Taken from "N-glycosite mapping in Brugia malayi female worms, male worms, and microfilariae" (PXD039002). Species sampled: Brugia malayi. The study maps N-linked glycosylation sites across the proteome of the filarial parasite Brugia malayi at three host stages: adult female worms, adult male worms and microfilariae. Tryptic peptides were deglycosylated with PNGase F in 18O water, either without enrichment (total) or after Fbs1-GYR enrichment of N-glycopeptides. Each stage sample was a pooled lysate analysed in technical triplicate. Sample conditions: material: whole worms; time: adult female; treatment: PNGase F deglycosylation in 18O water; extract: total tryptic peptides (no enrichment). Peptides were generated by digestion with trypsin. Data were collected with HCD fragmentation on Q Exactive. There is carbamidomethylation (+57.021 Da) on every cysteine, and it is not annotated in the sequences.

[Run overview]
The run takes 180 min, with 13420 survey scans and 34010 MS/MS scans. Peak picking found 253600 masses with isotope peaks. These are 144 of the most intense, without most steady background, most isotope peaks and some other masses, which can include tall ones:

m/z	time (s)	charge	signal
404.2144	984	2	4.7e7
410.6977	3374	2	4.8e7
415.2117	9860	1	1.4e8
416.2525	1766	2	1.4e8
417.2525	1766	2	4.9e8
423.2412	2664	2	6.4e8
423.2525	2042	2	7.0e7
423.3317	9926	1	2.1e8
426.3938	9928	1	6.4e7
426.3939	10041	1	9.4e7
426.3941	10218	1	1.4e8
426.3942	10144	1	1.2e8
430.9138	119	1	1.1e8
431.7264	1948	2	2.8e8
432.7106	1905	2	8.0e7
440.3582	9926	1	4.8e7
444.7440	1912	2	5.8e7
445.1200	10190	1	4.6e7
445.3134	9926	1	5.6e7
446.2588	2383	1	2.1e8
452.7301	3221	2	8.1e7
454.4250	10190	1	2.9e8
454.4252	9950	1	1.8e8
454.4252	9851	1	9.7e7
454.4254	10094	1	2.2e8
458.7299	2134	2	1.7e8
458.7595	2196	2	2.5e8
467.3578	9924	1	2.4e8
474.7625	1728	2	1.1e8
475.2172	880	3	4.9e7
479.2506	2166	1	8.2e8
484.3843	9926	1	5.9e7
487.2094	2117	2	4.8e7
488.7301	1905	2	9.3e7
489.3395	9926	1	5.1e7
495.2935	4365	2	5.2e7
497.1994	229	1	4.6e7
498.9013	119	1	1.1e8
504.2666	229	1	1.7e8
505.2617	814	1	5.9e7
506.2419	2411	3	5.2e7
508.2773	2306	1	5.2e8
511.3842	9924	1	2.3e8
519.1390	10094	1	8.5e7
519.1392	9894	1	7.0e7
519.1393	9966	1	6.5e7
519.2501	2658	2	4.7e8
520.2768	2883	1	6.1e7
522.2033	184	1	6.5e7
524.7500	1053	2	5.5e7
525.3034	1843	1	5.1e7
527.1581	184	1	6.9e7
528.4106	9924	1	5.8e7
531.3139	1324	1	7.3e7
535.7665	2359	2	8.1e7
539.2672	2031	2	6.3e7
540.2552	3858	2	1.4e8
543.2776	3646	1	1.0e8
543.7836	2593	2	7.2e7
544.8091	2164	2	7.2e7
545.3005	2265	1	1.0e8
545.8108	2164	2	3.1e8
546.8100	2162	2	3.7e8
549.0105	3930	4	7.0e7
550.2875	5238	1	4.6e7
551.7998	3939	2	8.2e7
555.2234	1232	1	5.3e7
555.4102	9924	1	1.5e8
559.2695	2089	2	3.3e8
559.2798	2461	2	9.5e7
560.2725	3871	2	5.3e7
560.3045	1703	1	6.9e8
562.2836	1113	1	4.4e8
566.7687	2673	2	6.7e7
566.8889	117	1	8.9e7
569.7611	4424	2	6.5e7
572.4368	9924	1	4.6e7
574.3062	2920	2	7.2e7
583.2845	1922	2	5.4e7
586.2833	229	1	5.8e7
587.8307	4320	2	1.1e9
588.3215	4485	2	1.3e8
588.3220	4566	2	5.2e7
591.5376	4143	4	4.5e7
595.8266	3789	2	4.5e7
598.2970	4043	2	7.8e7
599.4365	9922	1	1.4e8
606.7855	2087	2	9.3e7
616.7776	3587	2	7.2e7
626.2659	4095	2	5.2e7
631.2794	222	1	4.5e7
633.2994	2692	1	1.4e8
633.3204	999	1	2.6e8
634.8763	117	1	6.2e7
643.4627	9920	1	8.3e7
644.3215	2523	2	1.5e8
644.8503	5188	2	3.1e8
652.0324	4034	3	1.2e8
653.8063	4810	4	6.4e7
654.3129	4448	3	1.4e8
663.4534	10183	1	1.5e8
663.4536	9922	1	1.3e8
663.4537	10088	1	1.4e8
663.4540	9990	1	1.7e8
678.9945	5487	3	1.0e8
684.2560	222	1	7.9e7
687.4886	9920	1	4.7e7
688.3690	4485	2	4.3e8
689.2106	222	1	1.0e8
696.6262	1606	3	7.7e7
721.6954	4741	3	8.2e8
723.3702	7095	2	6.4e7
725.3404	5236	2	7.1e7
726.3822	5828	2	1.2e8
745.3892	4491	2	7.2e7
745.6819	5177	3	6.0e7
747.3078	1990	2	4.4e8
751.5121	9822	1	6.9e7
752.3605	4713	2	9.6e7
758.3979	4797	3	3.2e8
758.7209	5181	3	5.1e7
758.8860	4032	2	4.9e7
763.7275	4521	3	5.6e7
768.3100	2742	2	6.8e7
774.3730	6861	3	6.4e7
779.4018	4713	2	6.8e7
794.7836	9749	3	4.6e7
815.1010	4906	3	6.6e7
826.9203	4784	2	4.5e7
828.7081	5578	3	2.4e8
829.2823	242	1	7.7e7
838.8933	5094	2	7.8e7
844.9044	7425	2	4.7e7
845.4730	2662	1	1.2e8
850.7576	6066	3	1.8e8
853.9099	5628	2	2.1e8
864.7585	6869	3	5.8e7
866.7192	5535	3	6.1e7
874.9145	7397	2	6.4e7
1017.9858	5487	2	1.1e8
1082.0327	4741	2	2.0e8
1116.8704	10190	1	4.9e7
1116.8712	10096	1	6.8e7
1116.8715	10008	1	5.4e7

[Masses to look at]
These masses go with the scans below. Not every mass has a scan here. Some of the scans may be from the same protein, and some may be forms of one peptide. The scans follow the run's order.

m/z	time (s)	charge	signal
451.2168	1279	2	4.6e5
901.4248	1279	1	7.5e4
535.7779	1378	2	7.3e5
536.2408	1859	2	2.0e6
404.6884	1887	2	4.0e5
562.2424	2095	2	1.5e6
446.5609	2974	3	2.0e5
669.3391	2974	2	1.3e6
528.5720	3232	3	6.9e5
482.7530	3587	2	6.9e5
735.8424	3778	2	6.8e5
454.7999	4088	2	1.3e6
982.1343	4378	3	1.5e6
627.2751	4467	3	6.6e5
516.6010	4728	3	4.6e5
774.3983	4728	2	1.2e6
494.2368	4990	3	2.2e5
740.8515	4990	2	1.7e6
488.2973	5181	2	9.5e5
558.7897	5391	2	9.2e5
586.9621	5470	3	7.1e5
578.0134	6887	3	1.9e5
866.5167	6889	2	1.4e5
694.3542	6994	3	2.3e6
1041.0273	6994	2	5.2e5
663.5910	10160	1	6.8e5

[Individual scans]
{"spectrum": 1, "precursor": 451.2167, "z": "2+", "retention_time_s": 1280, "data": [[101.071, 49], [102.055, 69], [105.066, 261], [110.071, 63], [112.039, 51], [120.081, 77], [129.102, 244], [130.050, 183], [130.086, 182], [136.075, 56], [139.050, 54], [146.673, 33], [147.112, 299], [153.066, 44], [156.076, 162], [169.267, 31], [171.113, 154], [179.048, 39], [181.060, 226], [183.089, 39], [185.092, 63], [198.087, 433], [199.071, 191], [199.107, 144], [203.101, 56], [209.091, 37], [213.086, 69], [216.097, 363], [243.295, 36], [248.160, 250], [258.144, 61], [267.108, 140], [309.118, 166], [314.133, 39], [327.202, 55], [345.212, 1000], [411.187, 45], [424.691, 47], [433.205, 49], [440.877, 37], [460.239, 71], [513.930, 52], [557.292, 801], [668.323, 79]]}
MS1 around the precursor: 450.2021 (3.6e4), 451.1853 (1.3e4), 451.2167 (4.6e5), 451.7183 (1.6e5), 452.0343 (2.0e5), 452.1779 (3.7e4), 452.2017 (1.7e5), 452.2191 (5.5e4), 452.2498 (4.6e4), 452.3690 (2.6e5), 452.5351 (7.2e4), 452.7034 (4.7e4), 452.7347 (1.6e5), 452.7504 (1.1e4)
Peptide candidates:
#1 [Acetyl]-SSQPDPTK	99%
Protein: ATP synthase F(0) complex subunit e, mitochondrial (Bm1_24580, A8PG72)
Annotated peaks:
imm(Q): 101.071
a1: 102.055
y1-H2O: 129.102
b1: 130.050
y1-NH3: 130.086
y1: 147.112
internal PT-CO: 171.113
internal PD-CO: 185.092
internal SQ-H2O: 198.087
b2-H2O: 199.071
internal PT: 199.107
internal PD: 213.086
internal SQ: 216.097
y2: 248.160
internal DPT: 314.133
y3-H2O: 327.202
y3: 345.212
internal PDPT: 411.187
y4: 460.239
y5: 557.292
y6-NH3: 668.323

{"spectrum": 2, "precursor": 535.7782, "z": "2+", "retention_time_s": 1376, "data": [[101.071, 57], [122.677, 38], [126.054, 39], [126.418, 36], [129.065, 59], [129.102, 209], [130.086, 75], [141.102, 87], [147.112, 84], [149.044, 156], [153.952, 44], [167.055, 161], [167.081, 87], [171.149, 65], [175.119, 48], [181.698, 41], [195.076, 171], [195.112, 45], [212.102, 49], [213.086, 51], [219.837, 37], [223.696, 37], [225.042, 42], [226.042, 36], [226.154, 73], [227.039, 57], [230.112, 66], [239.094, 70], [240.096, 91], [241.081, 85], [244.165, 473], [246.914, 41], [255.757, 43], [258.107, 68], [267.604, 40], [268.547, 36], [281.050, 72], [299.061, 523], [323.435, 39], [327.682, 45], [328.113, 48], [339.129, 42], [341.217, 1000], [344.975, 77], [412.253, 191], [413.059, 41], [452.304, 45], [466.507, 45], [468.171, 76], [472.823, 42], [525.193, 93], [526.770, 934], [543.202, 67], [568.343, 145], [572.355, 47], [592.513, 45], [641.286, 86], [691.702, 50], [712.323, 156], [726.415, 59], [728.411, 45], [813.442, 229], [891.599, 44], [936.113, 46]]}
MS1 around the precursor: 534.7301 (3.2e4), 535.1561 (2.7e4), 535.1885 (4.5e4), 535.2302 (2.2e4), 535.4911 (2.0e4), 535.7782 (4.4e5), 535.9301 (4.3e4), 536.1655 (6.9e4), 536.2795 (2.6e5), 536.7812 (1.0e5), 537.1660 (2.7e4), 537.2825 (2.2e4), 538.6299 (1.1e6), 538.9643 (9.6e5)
Peptide candidates:
#1 QESGTGVAPPK	99%
Protein: BMA-RSU-1 (Bma-rsu-1, A0A1I9G0Z3)
Annotated peaks:
a1: 101.071
y1-H2O: 129.102
y1-NH3: 130.086
y1: 147.112
internal PP: 195.112
y2-H2O: 226.154
a2: 230.112
b2-H2O: 240.096
b2-NH3: 241.081
y2: 244.165
b2: 258.107
b3-NH3: 328.113
y3: 341.217
y4: 412.253
p-H2O^2: 526.770
b6-NH3: 543.202
y6: 568.343
b7-H2O: 641.286
b8-H2O: 712.323
y8: 726.415
y9: 813.442

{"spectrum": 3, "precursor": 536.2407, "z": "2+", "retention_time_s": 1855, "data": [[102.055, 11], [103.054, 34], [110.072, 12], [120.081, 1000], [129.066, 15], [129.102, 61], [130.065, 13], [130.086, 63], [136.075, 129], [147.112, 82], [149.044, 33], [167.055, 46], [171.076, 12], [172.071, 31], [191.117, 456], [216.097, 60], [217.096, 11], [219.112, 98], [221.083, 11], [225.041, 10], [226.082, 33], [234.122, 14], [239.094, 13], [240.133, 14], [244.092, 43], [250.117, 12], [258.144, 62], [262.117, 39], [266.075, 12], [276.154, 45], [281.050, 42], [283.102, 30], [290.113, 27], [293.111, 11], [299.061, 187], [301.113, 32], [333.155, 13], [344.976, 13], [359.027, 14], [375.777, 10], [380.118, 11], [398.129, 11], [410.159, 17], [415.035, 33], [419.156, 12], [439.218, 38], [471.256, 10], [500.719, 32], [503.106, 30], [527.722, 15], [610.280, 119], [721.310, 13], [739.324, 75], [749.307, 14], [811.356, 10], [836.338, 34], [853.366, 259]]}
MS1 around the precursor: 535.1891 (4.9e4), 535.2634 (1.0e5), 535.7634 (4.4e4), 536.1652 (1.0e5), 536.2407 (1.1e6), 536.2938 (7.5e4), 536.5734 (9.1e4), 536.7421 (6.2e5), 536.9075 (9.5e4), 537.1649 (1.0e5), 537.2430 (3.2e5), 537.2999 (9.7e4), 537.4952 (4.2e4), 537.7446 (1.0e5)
Peptide candidates:
#1 AFNEGNYEK	99%
Protein: TPR_REGION domain-containing protein (Bma-hip-1, A0A4E9F4S3)
Annotated peaks:
imm(E): 102.055
imm(F): 120.081
y1-H2O: 129.102
y1-NH3: 130.086
imm(Y): 136.075
y1: 147.112
internal GN: 172.071
a2: 191.117
internal NE-CO: 216.097
b2: 219.112
internal NE-H2O: 226.082
internal FN-CO: 234.122
internal NE: 244.092
y2-H2O: 258.144
internal FN: 262.117
y2: 276.154
internal NEG-H2O: 283.102
internal YE: 293.111
internal NEG: 301.113
b3: 333.155
y3: 439.218
y8^2: 500.719
p-NH3^2: 527.722
y5: 610.280
y6-H2O: 721.310
y6: 739.324
y7-NH3: 836.338
y7: 853.366

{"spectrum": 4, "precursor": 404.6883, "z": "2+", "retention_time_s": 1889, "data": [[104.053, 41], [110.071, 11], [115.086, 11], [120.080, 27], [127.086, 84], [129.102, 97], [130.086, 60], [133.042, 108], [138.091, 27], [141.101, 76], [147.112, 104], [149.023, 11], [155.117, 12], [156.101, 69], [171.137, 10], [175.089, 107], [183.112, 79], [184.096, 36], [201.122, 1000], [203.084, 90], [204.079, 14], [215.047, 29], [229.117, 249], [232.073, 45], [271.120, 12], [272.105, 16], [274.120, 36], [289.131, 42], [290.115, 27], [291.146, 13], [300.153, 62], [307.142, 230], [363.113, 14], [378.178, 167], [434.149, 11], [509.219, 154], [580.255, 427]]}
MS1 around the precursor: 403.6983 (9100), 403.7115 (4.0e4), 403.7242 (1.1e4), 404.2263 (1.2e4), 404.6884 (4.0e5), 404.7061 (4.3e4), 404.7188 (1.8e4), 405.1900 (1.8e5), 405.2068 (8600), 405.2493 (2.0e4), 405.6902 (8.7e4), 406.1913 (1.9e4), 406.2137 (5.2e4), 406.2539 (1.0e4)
Peptide candidates:
#1 DLAMACK	99%
Protein: TPR_REGION domain-containing protein (Bma-hip-1, A0A4E9F4S3)
Annotated peaks:
imm(M): 104.053
y1-H2O: 129.102
y1-NH3: 130.086
imm(C(cam)): 133.042
y1: 147.112
internal AM-CO: 175.089
a2: 201.122
internal AM: 203.084
internal AC-CO: 204.079
b2: 229.117
internal AC: 232.073
internal AMA: 274.120
y2-H2O: 289.131
y2-NH3: 290.115
b3: 300.153
y2: 307.142
internal MAC: 363.113
y3: 378.178
internal AMAC: 434.149
y4: 509.219
y5: 580.255

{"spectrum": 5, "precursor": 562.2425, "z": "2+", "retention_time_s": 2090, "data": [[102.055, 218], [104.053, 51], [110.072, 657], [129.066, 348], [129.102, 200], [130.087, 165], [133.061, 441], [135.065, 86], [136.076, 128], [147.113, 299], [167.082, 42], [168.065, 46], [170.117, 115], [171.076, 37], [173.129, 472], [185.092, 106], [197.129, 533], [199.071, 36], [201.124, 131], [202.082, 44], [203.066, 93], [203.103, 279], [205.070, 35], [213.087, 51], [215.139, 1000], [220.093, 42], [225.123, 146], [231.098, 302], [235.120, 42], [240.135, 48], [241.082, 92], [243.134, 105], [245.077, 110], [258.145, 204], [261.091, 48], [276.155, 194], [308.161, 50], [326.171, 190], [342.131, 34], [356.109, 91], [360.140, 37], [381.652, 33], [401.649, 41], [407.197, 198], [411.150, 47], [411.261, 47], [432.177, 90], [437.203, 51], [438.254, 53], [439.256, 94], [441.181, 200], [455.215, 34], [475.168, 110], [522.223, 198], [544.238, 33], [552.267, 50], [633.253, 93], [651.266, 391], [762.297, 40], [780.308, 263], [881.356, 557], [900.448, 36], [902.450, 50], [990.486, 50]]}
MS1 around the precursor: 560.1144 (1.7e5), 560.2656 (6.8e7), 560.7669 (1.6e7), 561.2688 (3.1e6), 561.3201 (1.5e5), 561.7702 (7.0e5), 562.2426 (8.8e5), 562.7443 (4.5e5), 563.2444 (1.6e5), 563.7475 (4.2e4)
Peptide candidates:
#1 EITEEDMEK	99%
Protein: TPR_REGION domain-containing protein (Bma-hip-1, A0A4E9F4S3)
Annotated peaks:
a1: 102.055
imm(M): 104.053
y1-H2O: 129.102
y1-NH3: 130.087
y1: 147.113
internal TE-CO: 203.103
internal TE-H2O: 213.087
a2: 215.139
b2-H2O: 225.123
internal TE: 231.098
b2: 243.134
internal ED: 245.077
y2-H2O: 258.145
internal ME: 261.091
y2: 276.155
b3-H2O: 326.171
internal TEE-H2O: 342.131
internal TEE: 360.140
y6-H2O^2: 381.652
y3: 407.197
y7-H2O^2: 432.177
y7^2: 441.181
b4-H2O: 455.215
internal TEED: 475.168
y4: 522.223
y5-H2O: 633.253
y5: 651.266
y6-H2O: 762.297
y6: 780.308
y7: 881.356

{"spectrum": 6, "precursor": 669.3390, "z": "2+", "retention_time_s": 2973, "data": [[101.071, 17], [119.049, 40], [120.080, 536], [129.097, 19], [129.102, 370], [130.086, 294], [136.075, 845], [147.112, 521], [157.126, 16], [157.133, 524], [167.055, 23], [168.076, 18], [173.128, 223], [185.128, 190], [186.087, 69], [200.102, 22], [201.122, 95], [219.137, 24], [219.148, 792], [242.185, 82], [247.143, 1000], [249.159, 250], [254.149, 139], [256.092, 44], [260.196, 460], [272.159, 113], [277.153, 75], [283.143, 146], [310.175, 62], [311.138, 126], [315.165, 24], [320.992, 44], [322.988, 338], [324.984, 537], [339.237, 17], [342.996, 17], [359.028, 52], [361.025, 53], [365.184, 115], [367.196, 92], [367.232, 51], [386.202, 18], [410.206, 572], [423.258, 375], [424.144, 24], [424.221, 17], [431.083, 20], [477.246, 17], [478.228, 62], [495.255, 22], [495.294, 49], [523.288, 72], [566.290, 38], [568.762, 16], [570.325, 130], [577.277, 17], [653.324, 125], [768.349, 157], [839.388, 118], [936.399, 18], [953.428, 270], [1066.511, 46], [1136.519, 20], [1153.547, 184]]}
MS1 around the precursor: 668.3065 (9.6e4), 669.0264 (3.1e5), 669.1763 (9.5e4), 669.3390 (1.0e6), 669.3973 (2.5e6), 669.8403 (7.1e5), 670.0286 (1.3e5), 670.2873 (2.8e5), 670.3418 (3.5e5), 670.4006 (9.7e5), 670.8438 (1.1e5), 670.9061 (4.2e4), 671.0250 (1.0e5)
Peptide candidates:
#1 AISLNADSAQGYK	99%
Protein: TPR_REGION domain-containing protein (Bma-hip-1, A0A4E9F4S3)
Annotated peaks:
imm(Q): 101.071
y1-H2O: 129.102
y1-NH3: 130.086
imm(Y): 136.075
y1: 147.112
a2: 157.133
b2: 185.128
b3-H2O: 254.149
b3: 272.159
y2: 310.175
internal SLN: 315.165
y3: 367.196
b4-H2O: 367.232
internal SLNA: 386.202
y4-H2O: 477.246
y4-NH3: 478.228
y4: 495.255
y5: 566.290
y11-NH3^2: 568.762
b6: 570.325
y11^2: 577.277
y6: 653.324
y7: 768.349
y8: 839.388
y9-NH3: 936.399
y9: 953.428
y10: 1066.511
y11-NH3: 1136.519
y11: 1153.547

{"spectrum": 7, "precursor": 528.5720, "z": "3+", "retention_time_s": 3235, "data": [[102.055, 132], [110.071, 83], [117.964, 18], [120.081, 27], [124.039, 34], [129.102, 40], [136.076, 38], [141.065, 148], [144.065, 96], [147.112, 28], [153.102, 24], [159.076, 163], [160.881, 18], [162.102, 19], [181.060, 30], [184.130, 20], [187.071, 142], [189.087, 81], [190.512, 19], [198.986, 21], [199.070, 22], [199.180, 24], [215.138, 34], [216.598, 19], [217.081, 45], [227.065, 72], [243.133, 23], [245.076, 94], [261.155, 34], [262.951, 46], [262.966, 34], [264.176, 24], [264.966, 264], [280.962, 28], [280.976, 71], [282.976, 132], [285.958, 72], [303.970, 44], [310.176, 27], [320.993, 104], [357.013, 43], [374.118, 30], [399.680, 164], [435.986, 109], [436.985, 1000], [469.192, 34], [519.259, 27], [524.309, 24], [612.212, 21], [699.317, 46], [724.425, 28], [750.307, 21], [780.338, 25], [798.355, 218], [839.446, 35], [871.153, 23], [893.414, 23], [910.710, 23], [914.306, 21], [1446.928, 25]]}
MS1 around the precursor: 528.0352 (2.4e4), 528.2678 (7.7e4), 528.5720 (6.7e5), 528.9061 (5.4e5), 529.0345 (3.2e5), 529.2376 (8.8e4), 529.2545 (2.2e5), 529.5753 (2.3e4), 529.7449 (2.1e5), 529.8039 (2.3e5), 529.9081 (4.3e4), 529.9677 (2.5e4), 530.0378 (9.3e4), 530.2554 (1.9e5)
Peptide candidates:
#1 GEEDELLPMGDHNK	75%
Protein: TPR_REGION domain-containing protein (Bma-hip-1, A0A4E9F4S3), if the peptide is right
Annotated peaks:
imm(E): 102.055
imm(H): 110.071
y1-H2O: 129.102
y1: 147.112
a2: 159.076
b2: 187.071
y2: 261.155
internal EED: 374.118
y7^2: 399.680
y12^2: 699.317
y7-H2O: 780.338
y7: 798.355

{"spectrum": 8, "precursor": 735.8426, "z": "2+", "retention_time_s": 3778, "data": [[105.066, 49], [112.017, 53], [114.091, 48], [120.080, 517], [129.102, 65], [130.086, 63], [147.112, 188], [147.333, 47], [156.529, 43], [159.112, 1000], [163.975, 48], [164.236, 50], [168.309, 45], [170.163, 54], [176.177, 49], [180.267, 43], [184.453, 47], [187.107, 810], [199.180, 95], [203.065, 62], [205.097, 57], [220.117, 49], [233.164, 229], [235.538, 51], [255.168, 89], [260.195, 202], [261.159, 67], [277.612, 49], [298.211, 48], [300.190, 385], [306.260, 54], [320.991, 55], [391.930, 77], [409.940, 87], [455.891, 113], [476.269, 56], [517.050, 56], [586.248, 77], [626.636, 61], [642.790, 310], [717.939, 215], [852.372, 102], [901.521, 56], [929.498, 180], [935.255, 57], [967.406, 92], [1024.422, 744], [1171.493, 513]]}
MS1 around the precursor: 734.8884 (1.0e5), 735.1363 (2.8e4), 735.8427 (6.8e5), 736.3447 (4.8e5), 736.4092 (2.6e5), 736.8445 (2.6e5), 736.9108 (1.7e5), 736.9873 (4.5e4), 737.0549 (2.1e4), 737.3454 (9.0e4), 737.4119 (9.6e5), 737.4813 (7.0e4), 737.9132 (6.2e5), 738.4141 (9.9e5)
Peptide candidates:
#1 SVIFGDSCETDIK	99%
Protein: Bm4759 (Bm4759, A0A0K0JG16)
Annotated peaks:
imm(F): 120.080
y1-H2O: 129.102
y1-NH3: 130.086
y1: 147.112
a2: 159.112
b2: 187.107
internal DS: 203.065
internal FG: 205.097
internal IF-CO: 233.164
y2: 260.195
internal IF: 261.159
b3: 300.190
y4: 476.269
y10^2: 586.248
y11^2: 642.790
y7: 852.372
y8: 967.406
y9: 1024.422
y10: 1171.493

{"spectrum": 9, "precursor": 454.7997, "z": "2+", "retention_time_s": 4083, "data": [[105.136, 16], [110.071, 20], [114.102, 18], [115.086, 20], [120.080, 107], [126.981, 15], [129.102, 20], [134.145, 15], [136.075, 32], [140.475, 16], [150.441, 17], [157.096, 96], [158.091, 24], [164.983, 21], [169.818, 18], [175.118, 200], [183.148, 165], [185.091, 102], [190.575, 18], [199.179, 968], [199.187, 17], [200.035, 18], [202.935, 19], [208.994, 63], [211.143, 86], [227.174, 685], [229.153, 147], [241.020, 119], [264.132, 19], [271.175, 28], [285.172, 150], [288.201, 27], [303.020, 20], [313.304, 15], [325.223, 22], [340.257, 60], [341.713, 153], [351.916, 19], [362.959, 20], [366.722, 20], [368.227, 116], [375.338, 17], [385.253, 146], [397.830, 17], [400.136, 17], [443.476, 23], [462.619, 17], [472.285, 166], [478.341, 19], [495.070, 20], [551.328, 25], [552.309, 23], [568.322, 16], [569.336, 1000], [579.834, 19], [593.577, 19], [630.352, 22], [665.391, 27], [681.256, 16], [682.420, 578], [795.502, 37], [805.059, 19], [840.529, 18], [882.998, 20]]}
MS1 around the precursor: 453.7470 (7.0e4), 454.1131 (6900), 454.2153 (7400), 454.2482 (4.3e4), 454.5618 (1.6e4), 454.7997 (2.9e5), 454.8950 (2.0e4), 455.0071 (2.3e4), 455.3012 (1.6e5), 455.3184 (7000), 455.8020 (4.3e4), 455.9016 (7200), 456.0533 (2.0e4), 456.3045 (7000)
Peptide candidates:
#1 IILPSPIR	99%
Protein: ATP synthase F(0) complex subunit e, mitochondrial (Bm1_24580, A8PG72)
Annotated peaks:
internal PS-CO: 157.096
y1-NH3: 158.091
y1: 175.118
internal LP-CO: 183.148
internal PS: 185.091
a2: 199.179
internal LP: 211.143
b2: 227.174
y2-NH3: 271.175
y5^2: 285.172
y2: 288.201
b3: 340.257
y6^2: 341.713
y3-NH3: 368.227
y3: 385.253
y4: 472.285
y5-H2O: 551.328
y5-NH3: 552.309
y5: 569.336
y6-NH3: 665.391
y6: 682.420
y7: 795.502

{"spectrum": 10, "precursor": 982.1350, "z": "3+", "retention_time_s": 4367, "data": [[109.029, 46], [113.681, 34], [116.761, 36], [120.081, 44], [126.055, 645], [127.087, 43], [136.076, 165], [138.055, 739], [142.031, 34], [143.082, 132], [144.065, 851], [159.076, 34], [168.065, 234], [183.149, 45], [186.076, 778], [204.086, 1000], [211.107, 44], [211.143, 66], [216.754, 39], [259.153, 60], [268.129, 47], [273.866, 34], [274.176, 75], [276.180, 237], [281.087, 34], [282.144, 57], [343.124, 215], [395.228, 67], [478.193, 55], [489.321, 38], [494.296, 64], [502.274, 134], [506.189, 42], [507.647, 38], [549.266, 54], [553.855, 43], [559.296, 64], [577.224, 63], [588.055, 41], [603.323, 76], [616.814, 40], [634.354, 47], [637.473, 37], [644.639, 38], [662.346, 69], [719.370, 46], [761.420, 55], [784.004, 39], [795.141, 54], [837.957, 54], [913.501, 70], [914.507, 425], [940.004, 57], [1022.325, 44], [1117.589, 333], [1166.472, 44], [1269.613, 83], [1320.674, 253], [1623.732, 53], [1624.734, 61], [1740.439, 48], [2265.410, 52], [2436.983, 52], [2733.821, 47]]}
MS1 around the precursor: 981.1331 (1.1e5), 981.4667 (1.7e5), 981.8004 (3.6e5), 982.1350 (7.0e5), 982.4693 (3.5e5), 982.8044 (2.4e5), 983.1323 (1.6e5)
Peptide candidates: no confident match

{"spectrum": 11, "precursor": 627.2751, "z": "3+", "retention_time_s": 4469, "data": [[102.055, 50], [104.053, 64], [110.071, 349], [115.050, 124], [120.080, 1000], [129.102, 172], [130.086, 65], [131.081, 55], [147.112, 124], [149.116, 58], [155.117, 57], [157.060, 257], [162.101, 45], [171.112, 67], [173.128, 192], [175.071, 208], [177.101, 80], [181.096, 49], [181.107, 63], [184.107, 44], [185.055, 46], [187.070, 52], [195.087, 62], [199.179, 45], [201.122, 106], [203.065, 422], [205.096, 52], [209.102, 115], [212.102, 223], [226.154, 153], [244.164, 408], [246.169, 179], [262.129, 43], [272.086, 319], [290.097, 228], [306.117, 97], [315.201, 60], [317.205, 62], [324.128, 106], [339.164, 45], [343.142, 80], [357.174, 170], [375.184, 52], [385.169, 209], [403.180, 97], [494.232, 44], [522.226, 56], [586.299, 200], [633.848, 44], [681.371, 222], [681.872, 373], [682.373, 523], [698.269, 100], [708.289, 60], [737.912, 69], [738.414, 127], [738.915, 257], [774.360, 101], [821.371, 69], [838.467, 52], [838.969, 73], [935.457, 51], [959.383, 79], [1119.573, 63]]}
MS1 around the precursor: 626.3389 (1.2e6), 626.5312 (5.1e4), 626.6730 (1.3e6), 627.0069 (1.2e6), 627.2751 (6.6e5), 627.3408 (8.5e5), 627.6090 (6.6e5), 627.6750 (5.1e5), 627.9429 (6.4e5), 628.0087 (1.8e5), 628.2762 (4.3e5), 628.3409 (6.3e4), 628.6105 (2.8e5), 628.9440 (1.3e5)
Peptide candidates:
#1 HADSTEGFGGFGMPNMPK	90%
Protein: TPR_REGION domain-containing protein (Bma-hip-1, A0A4E9F4S3)
Annotated peaks:
imm(E): 102.055
imm(M): 104.053
imm(H): 110.071
imm(F): 120.080
y1-H2O: 129.102
y1-NH3: 130.086
y1: 147.112
a2: 181.107
b2: 209.102
y2-H2O: 226.154
y2: 244.164
b3-H2O: 306.117
b3: 324.128
internal MPN: 343.142
y5: 586.299
b7: 698.269
y7: 774.360
b10: 959.383

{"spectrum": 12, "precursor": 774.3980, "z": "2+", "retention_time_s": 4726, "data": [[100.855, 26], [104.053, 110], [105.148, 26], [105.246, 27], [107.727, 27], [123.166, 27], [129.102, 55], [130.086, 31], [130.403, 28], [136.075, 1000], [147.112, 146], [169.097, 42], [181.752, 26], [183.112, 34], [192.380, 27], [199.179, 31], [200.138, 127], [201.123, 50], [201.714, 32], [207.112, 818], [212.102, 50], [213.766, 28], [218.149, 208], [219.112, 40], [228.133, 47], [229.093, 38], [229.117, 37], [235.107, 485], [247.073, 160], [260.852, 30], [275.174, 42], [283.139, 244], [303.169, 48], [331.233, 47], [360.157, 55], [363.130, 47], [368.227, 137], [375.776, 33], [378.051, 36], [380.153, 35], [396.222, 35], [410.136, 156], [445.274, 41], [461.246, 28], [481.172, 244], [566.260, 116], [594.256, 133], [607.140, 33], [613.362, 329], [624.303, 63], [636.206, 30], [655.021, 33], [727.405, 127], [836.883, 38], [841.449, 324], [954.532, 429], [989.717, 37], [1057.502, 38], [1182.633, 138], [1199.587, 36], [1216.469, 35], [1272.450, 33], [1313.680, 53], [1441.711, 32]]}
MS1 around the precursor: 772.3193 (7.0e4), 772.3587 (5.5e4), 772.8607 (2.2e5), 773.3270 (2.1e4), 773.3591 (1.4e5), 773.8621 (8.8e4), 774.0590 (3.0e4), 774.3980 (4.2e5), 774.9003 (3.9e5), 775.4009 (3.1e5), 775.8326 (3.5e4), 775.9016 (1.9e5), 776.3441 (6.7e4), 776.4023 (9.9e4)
Peptide candidates:
#1 AYMDIINNPANIAK	99%
Protein: TPR_REGION domain-containing protein (Bma-hip-1, A0A4E9F4S3)
Annotated peaks:
imm(M): 104.053
y1-H2O: 129.102
y1-NH3: 130.086
imm(Y): 136.075
y1: 147.112
internal PA: 169.097
y2-H2O: 200.138
y2-NH3: 201.123
a2: 207.112
internal NP: 212.102
y2: 218.149
internal IN: 228.133
internal NN: 229.093
internal DI: 229.117
b2: 235.107
internal MD: 247.073
internal NPA: 283.139
y3: 331.233
internal MDI: 360.157
internal PANI: 396.222
internal YMD: 410.136
y4: 445.274
b4: 481.172
a5: 566.260
b5: 594.256
y6: 613.362
y7: 727.405
y8: 841.449
y9: 954.532
y11: 1182.633
y12: 1313.680

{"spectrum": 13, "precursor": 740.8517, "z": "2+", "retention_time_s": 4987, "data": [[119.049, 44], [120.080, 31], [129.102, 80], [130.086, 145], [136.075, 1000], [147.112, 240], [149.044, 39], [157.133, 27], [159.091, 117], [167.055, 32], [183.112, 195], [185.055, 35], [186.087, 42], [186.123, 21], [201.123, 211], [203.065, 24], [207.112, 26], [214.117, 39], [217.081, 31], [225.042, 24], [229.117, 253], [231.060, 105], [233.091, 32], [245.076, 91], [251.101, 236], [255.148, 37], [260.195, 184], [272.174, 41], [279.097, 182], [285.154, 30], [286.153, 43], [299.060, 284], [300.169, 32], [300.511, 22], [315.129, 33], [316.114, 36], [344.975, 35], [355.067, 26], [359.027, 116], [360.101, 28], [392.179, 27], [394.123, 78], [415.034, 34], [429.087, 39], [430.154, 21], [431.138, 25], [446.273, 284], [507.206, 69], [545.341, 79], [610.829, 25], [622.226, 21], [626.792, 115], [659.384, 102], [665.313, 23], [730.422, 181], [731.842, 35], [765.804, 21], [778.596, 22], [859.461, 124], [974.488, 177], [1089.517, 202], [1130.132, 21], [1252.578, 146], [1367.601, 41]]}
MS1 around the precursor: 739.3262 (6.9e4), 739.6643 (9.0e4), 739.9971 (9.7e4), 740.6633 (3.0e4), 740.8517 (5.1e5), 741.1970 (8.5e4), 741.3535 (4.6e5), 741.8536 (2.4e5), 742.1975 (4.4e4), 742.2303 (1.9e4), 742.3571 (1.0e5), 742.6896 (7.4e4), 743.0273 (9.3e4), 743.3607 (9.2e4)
Peptide candidates:
#1 LDYDDEANVWLK	99%
Protein: TPR_REGION domain-containing protein (Bma-hip-1, A0A4E9F4S3)
Annotated peaks:
y1-H2O: 129.102
y1-NH3: 130.086
imm(Y): 136.075
y1: 147.112
imm(W): 159.091
internal AN: 186.087
internal NV-CO: 186.123
a2: 201.123
internal DD-CO: 203.065
internal NV: 214.117
internal DE-CO: 217.081
b2: 229.117
internal DD: 231.060
internal DE: 245.076
internal DY-CO: 251.101
y2: 260.195
internal WL-CO: 272.174
internal DY: 279.097
internal ANV: 285.154
internal VW: 286.153
internal WL: 300.169
internal EAN: 315.129
internal DEA: 316.114
internal DDE: 360.101
b3: 392.179
internal DYD: 394.123
internal DEAN: 430.154
internal DDEA: 431.138
y3: 446.273
b4: 507.206
y4: 545.341
b5: 622.226
y10^2: 626.792
y5: 659.384
y6: 730.422
p-H2O^2: 731.842
y7: 859.461
y8: 974.488
y9: 1089.517
y10: 1252.578
y11: 1367.601

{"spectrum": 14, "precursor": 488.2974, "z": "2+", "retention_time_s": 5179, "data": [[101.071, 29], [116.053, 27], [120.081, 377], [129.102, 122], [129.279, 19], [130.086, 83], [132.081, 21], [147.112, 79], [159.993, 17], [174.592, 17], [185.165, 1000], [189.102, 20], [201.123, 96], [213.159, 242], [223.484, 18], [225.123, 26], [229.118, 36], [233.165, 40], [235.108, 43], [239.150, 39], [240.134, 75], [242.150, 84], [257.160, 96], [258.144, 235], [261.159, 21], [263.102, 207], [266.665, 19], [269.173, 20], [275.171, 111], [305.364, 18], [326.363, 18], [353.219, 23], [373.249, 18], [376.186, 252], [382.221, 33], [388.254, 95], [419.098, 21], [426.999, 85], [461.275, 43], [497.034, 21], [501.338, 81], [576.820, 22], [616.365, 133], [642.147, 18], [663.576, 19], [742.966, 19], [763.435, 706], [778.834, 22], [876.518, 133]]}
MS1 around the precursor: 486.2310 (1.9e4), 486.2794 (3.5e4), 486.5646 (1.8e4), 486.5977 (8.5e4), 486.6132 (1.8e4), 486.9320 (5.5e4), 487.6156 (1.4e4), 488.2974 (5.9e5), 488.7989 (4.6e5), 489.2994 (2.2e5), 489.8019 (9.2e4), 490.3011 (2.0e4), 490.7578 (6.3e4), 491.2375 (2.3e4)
Peptide candidates:
#1 VLFDILQK	99%
Protein: Bm4759 (Bm4759, A0A0K0JG16)
Annotated peaks:
imm(Q): 101.071
imm(F): 120.081
y1-H2O: 129.102
y1-NH3: 130.086
y1: 147.112
a2: 185.165
internal DI-CO: 201.123
b2: 213.159
internal DI: 229.118
internal LF-CO: 233.165
internal FD-CO: 235.108
internal LQ: 242.150
y2-H2O: 257.160
y2-NH3: 258.144
internal LF: 261.159
internal FD: 263.102
y2: 275.171
internal LFD: 376.186
y6^2: 382.221
y3: 388.254
y4: 501.338
y5: 616.365
y6: 763.435
y7: 876.518

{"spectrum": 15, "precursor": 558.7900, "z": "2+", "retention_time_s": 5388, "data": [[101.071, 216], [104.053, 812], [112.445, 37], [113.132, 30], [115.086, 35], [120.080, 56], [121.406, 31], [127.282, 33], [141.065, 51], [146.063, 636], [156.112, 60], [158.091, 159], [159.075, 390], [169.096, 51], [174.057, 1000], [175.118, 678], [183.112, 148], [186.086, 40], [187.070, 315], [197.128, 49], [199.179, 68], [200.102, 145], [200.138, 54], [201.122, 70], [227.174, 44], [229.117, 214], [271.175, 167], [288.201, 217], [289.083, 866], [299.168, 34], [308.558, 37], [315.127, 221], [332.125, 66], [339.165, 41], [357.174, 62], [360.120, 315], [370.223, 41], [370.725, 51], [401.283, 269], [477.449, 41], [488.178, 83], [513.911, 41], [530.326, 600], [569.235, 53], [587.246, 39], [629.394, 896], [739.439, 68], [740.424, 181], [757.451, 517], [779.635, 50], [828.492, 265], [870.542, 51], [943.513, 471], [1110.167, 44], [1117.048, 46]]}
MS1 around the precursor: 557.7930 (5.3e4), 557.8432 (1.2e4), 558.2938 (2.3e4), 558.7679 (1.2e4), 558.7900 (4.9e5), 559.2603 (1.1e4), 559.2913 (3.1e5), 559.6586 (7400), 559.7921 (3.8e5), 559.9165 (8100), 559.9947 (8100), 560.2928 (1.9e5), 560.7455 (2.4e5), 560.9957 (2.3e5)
Peptide candidates:
#1 [Acetyl]-MDAQVELLR	99%
Protein: TPR_REGION domain-containing protein (Bma-hip-1, A0A4E9F4S3)
Annotated peaks:
imm(Q): 101.071
imm(M): 104.053
a1: 146.063
y1-NH3: 158.091
internal DA-CO: 159.075
b1: 174.057
y1: 175.118
internal DA: 187.070
internal LL-CO: 199.179
internal AQ: 200.102
internal VE-CO: 201.122
internal LL: 227.174
internal VE: 229.117
y2-NH3: 271.175
y2: 288.201
b2: 289.083
internal AQV: 299.168
internal DAQ: 315.127
a3: 332.125
internal QVE-H2O: 339.165
internal QVE: 357.174
b3: 360.120
y6-H2O^2: 370.223
y3: 401.283
b4: 488.178
y4: 530.326
b5-H2O: 569.235
b5: 587.246
y5: 629.394
y6-H2O: 739.439
y6-NH3: 740.424
y6: 757.451
y7: 828.492
y8: 943.513

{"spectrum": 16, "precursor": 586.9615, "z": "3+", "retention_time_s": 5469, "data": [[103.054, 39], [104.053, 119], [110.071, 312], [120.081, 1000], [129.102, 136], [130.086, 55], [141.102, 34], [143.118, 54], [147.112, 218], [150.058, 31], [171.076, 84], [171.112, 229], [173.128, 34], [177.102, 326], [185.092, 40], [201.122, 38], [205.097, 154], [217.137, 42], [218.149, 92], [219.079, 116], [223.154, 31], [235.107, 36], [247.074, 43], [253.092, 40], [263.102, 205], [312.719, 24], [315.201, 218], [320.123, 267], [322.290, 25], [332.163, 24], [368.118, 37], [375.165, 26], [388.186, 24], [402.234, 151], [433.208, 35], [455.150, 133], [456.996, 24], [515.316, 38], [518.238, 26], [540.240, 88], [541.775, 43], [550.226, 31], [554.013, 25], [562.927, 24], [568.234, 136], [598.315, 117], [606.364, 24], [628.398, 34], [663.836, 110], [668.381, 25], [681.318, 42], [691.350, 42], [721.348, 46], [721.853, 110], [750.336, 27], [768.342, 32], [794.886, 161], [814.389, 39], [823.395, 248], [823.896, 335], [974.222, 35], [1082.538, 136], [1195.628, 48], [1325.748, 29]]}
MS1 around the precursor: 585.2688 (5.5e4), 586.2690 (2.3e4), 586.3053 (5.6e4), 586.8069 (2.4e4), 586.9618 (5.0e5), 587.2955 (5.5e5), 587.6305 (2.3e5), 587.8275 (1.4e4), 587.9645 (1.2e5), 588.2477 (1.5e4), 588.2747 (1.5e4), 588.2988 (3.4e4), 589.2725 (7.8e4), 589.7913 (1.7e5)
Peptide candidates:
#1 IGFDMLSDDHILSPAK	99%
Protein: Bm4759 (Bm4759, A0A0K0JG16)
Annotated peaks:
imm(M): 104.053
imm(H): 110.071
imm(F): 120.081
y1-H2O: 129.102
y1-NH3: 130.086
a2: 143.118
y1: 147.112
b2: 171.112
internal GF-CO: 177.102
internal SP: 185.092
y2-NH3: 201.122
internal GF: 205.097
y2: 218.149
internal DM-CO: 219.079
internal FD-CO: 235.107
internal DM: 247.074
internal DH: 253.092
internal FD: 263.102
y3: 315.201
internal GFD: 320.123
internal MLS: 332.163
internal DDH: 368.118
y4: 402.234
b4: 433.208
internal SDDH: 455.150
y5: 515.316
y10^2: 541.775
y11^2: 598.315
y6: 628.398
y12^2: 663.836
y13^2: 721.348
y14^2: 794.886
y15-H2O^2: 814.389
y15^2: 823.395
y15^2 isotope: 823.896
y10: 1082.538
y11: 1195.628

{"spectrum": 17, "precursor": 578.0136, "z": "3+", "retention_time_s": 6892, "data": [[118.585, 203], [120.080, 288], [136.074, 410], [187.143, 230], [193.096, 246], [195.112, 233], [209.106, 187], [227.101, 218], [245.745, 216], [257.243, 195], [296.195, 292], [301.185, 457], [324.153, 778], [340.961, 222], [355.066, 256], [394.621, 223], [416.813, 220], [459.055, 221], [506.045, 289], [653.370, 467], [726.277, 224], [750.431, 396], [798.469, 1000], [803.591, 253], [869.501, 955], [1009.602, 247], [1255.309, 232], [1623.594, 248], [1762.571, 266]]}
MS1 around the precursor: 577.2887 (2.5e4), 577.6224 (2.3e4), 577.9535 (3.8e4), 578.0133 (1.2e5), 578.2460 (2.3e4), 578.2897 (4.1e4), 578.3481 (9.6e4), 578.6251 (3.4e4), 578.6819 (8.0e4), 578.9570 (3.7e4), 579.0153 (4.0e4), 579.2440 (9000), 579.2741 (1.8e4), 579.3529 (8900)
Peptide candidates:
#1 LTVLPPEIAGLDLVGPK	90%
Protein: BMA-RSU-1 (Bma-rsu-1, A0A1I9G0Z3)
Annotated peaks:
a2: 187.143
b3-H2O: 296.195
y3: 301.185
internal PPE: 324.153
y13^2: 653.370
b7: 750.431
y8: 798.469
y9: 869.501

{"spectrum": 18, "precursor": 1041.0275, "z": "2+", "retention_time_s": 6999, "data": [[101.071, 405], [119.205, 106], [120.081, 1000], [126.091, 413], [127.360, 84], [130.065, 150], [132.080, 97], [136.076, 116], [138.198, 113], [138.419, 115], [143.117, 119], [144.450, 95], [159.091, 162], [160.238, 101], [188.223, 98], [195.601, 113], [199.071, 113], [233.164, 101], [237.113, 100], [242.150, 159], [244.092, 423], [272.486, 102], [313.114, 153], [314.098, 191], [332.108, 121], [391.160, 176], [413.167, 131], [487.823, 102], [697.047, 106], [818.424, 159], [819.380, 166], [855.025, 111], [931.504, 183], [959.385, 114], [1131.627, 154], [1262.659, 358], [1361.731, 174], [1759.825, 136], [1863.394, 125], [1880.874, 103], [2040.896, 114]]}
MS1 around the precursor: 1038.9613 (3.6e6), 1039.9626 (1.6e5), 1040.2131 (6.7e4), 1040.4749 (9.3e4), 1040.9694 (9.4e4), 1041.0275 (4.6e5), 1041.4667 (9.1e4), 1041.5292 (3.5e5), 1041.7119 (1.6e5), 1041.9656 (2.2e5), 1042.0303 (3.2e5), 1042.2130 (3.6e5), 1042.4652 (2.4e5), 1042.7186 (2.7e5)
Peptide candidates:
#1 IFQDSEVMSLLQDESVLK	90%
Protein: TPR_REGION domain-containing protein (Bma-hip-1, A0A4E9F4S3)
Annotated peaks:
imm(Q): 101.071
imm(F): 120.081
a2: 233.164
internal DSE-H2O: 314.098
internal DSE: 332.108
internal FQD: 391.160
y7: 818.424
b7: 819.380
y8: 931.504
y10: 1131.627
y11: 1262.659
y12: 1361.731

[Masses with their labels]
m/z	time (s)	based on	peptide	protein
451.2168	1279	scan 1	[Acetyl]-SSQPDPTK	ATP synthase F(0) complex subunit e, mitochondrial (A8PG72)
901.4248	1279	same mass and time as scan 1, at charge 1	[Acetyl]-SSQPDPTK	ATP synthase F(0) complex subunit e, mitochondrial (A8PG72)
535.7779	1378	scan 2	QESGTGVAPPK	Bma-rsu-1
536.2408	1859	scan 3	AFNEGNYEK	Bma-hip-1
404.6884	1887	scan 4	DLAMACK	Bma-hip-1
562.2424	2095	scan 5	EITEEDMEK	Bma-hip-1
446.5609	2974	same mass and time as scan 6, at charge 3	AISLNADSAQGYK	Bma-hip-1
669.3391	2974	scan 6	AISLNADSAQGYK	Bma-hip-1
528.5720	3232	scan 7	GEEDELLPMGDHNK (uncertain)	Bma-hip-1, if the peptide is right
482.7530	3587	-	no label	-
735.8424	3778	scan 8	SVIFGDSCETDIK	Bm4759 (A0A0K0JG16)
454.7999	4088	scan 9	IILPSPIR	ATP synthase F(0) complex subunit e, mitochondrial (A8PG72)
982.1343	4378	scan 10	no label	-
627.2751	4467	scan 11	HADSTEGFGGFGMPNMPK	Bma-hip-1
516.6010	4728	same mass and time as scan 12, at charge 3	AYMDIINNPANIAK	Bma-hip-1
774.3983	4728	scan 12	AYMDIINNPANIAK	Bma-hip-1
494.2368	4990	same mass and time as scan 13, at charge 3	LDYDDEANVWLK	Bma-hip-1
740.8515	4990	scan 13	LDYDDEANVWLK	Bma-hip-1
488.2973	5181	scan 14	VLFDILQK	Bm4759 (A0A0K0JG16)
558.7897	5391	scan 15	[Acetyl]-MDAQVELLR	Bma-hip-1
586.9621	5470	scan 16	IGFDMLSDDHILSPAK	Bm4759 (A0A0K0JG16)
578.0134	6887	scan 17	LTVLPPEIAGLDLVGPK	Bma-rsu-1
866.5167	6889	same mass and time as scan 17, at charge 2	LTVLPPEIAGLDLVGPK	Bma-rsu-1
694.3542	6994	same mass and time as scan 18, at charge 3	IFQDSEVMSLLQDESVLK	Bma-hip-1
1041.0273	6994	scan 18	IFQDSEVMSLLQDESVLK	Bma-hip-1
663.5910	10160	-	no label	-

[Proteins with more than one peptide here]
- Scans 1 and 9: 2 peptides of ATP synthase F(0) complex subunit e, mitochondrial (Bm1_24580, A8PG72). These scans cover residues 2-17 of its 102 residues.
- Scans 2 and 17: 2 peptides of BMA-RSU-1 (Bma-rsu-1, A0A1I9G0Z3). These scans cover residues 194-210 and 251-261 of its 278 residues.
- Scans 3, 4, 5, 6, 11, 12, 13, 15 and 18: 9 peptides of TPR_REGION domain-containing protein (Bma-hip-1, A0A4E9F4S3). These scans cover residues 1-9, 97-105, 116-124, 166-178, 196-214, 262-279 and 284-315 of its 367 residues. Scan 7 may belong here too.
- Scans 8, 14 and 16: 3 peptides of Bm4759 (Bm4759, A0A0K0JG16). These scans cover residues 72-87, 238-250 and 294-301 of its 301 residues.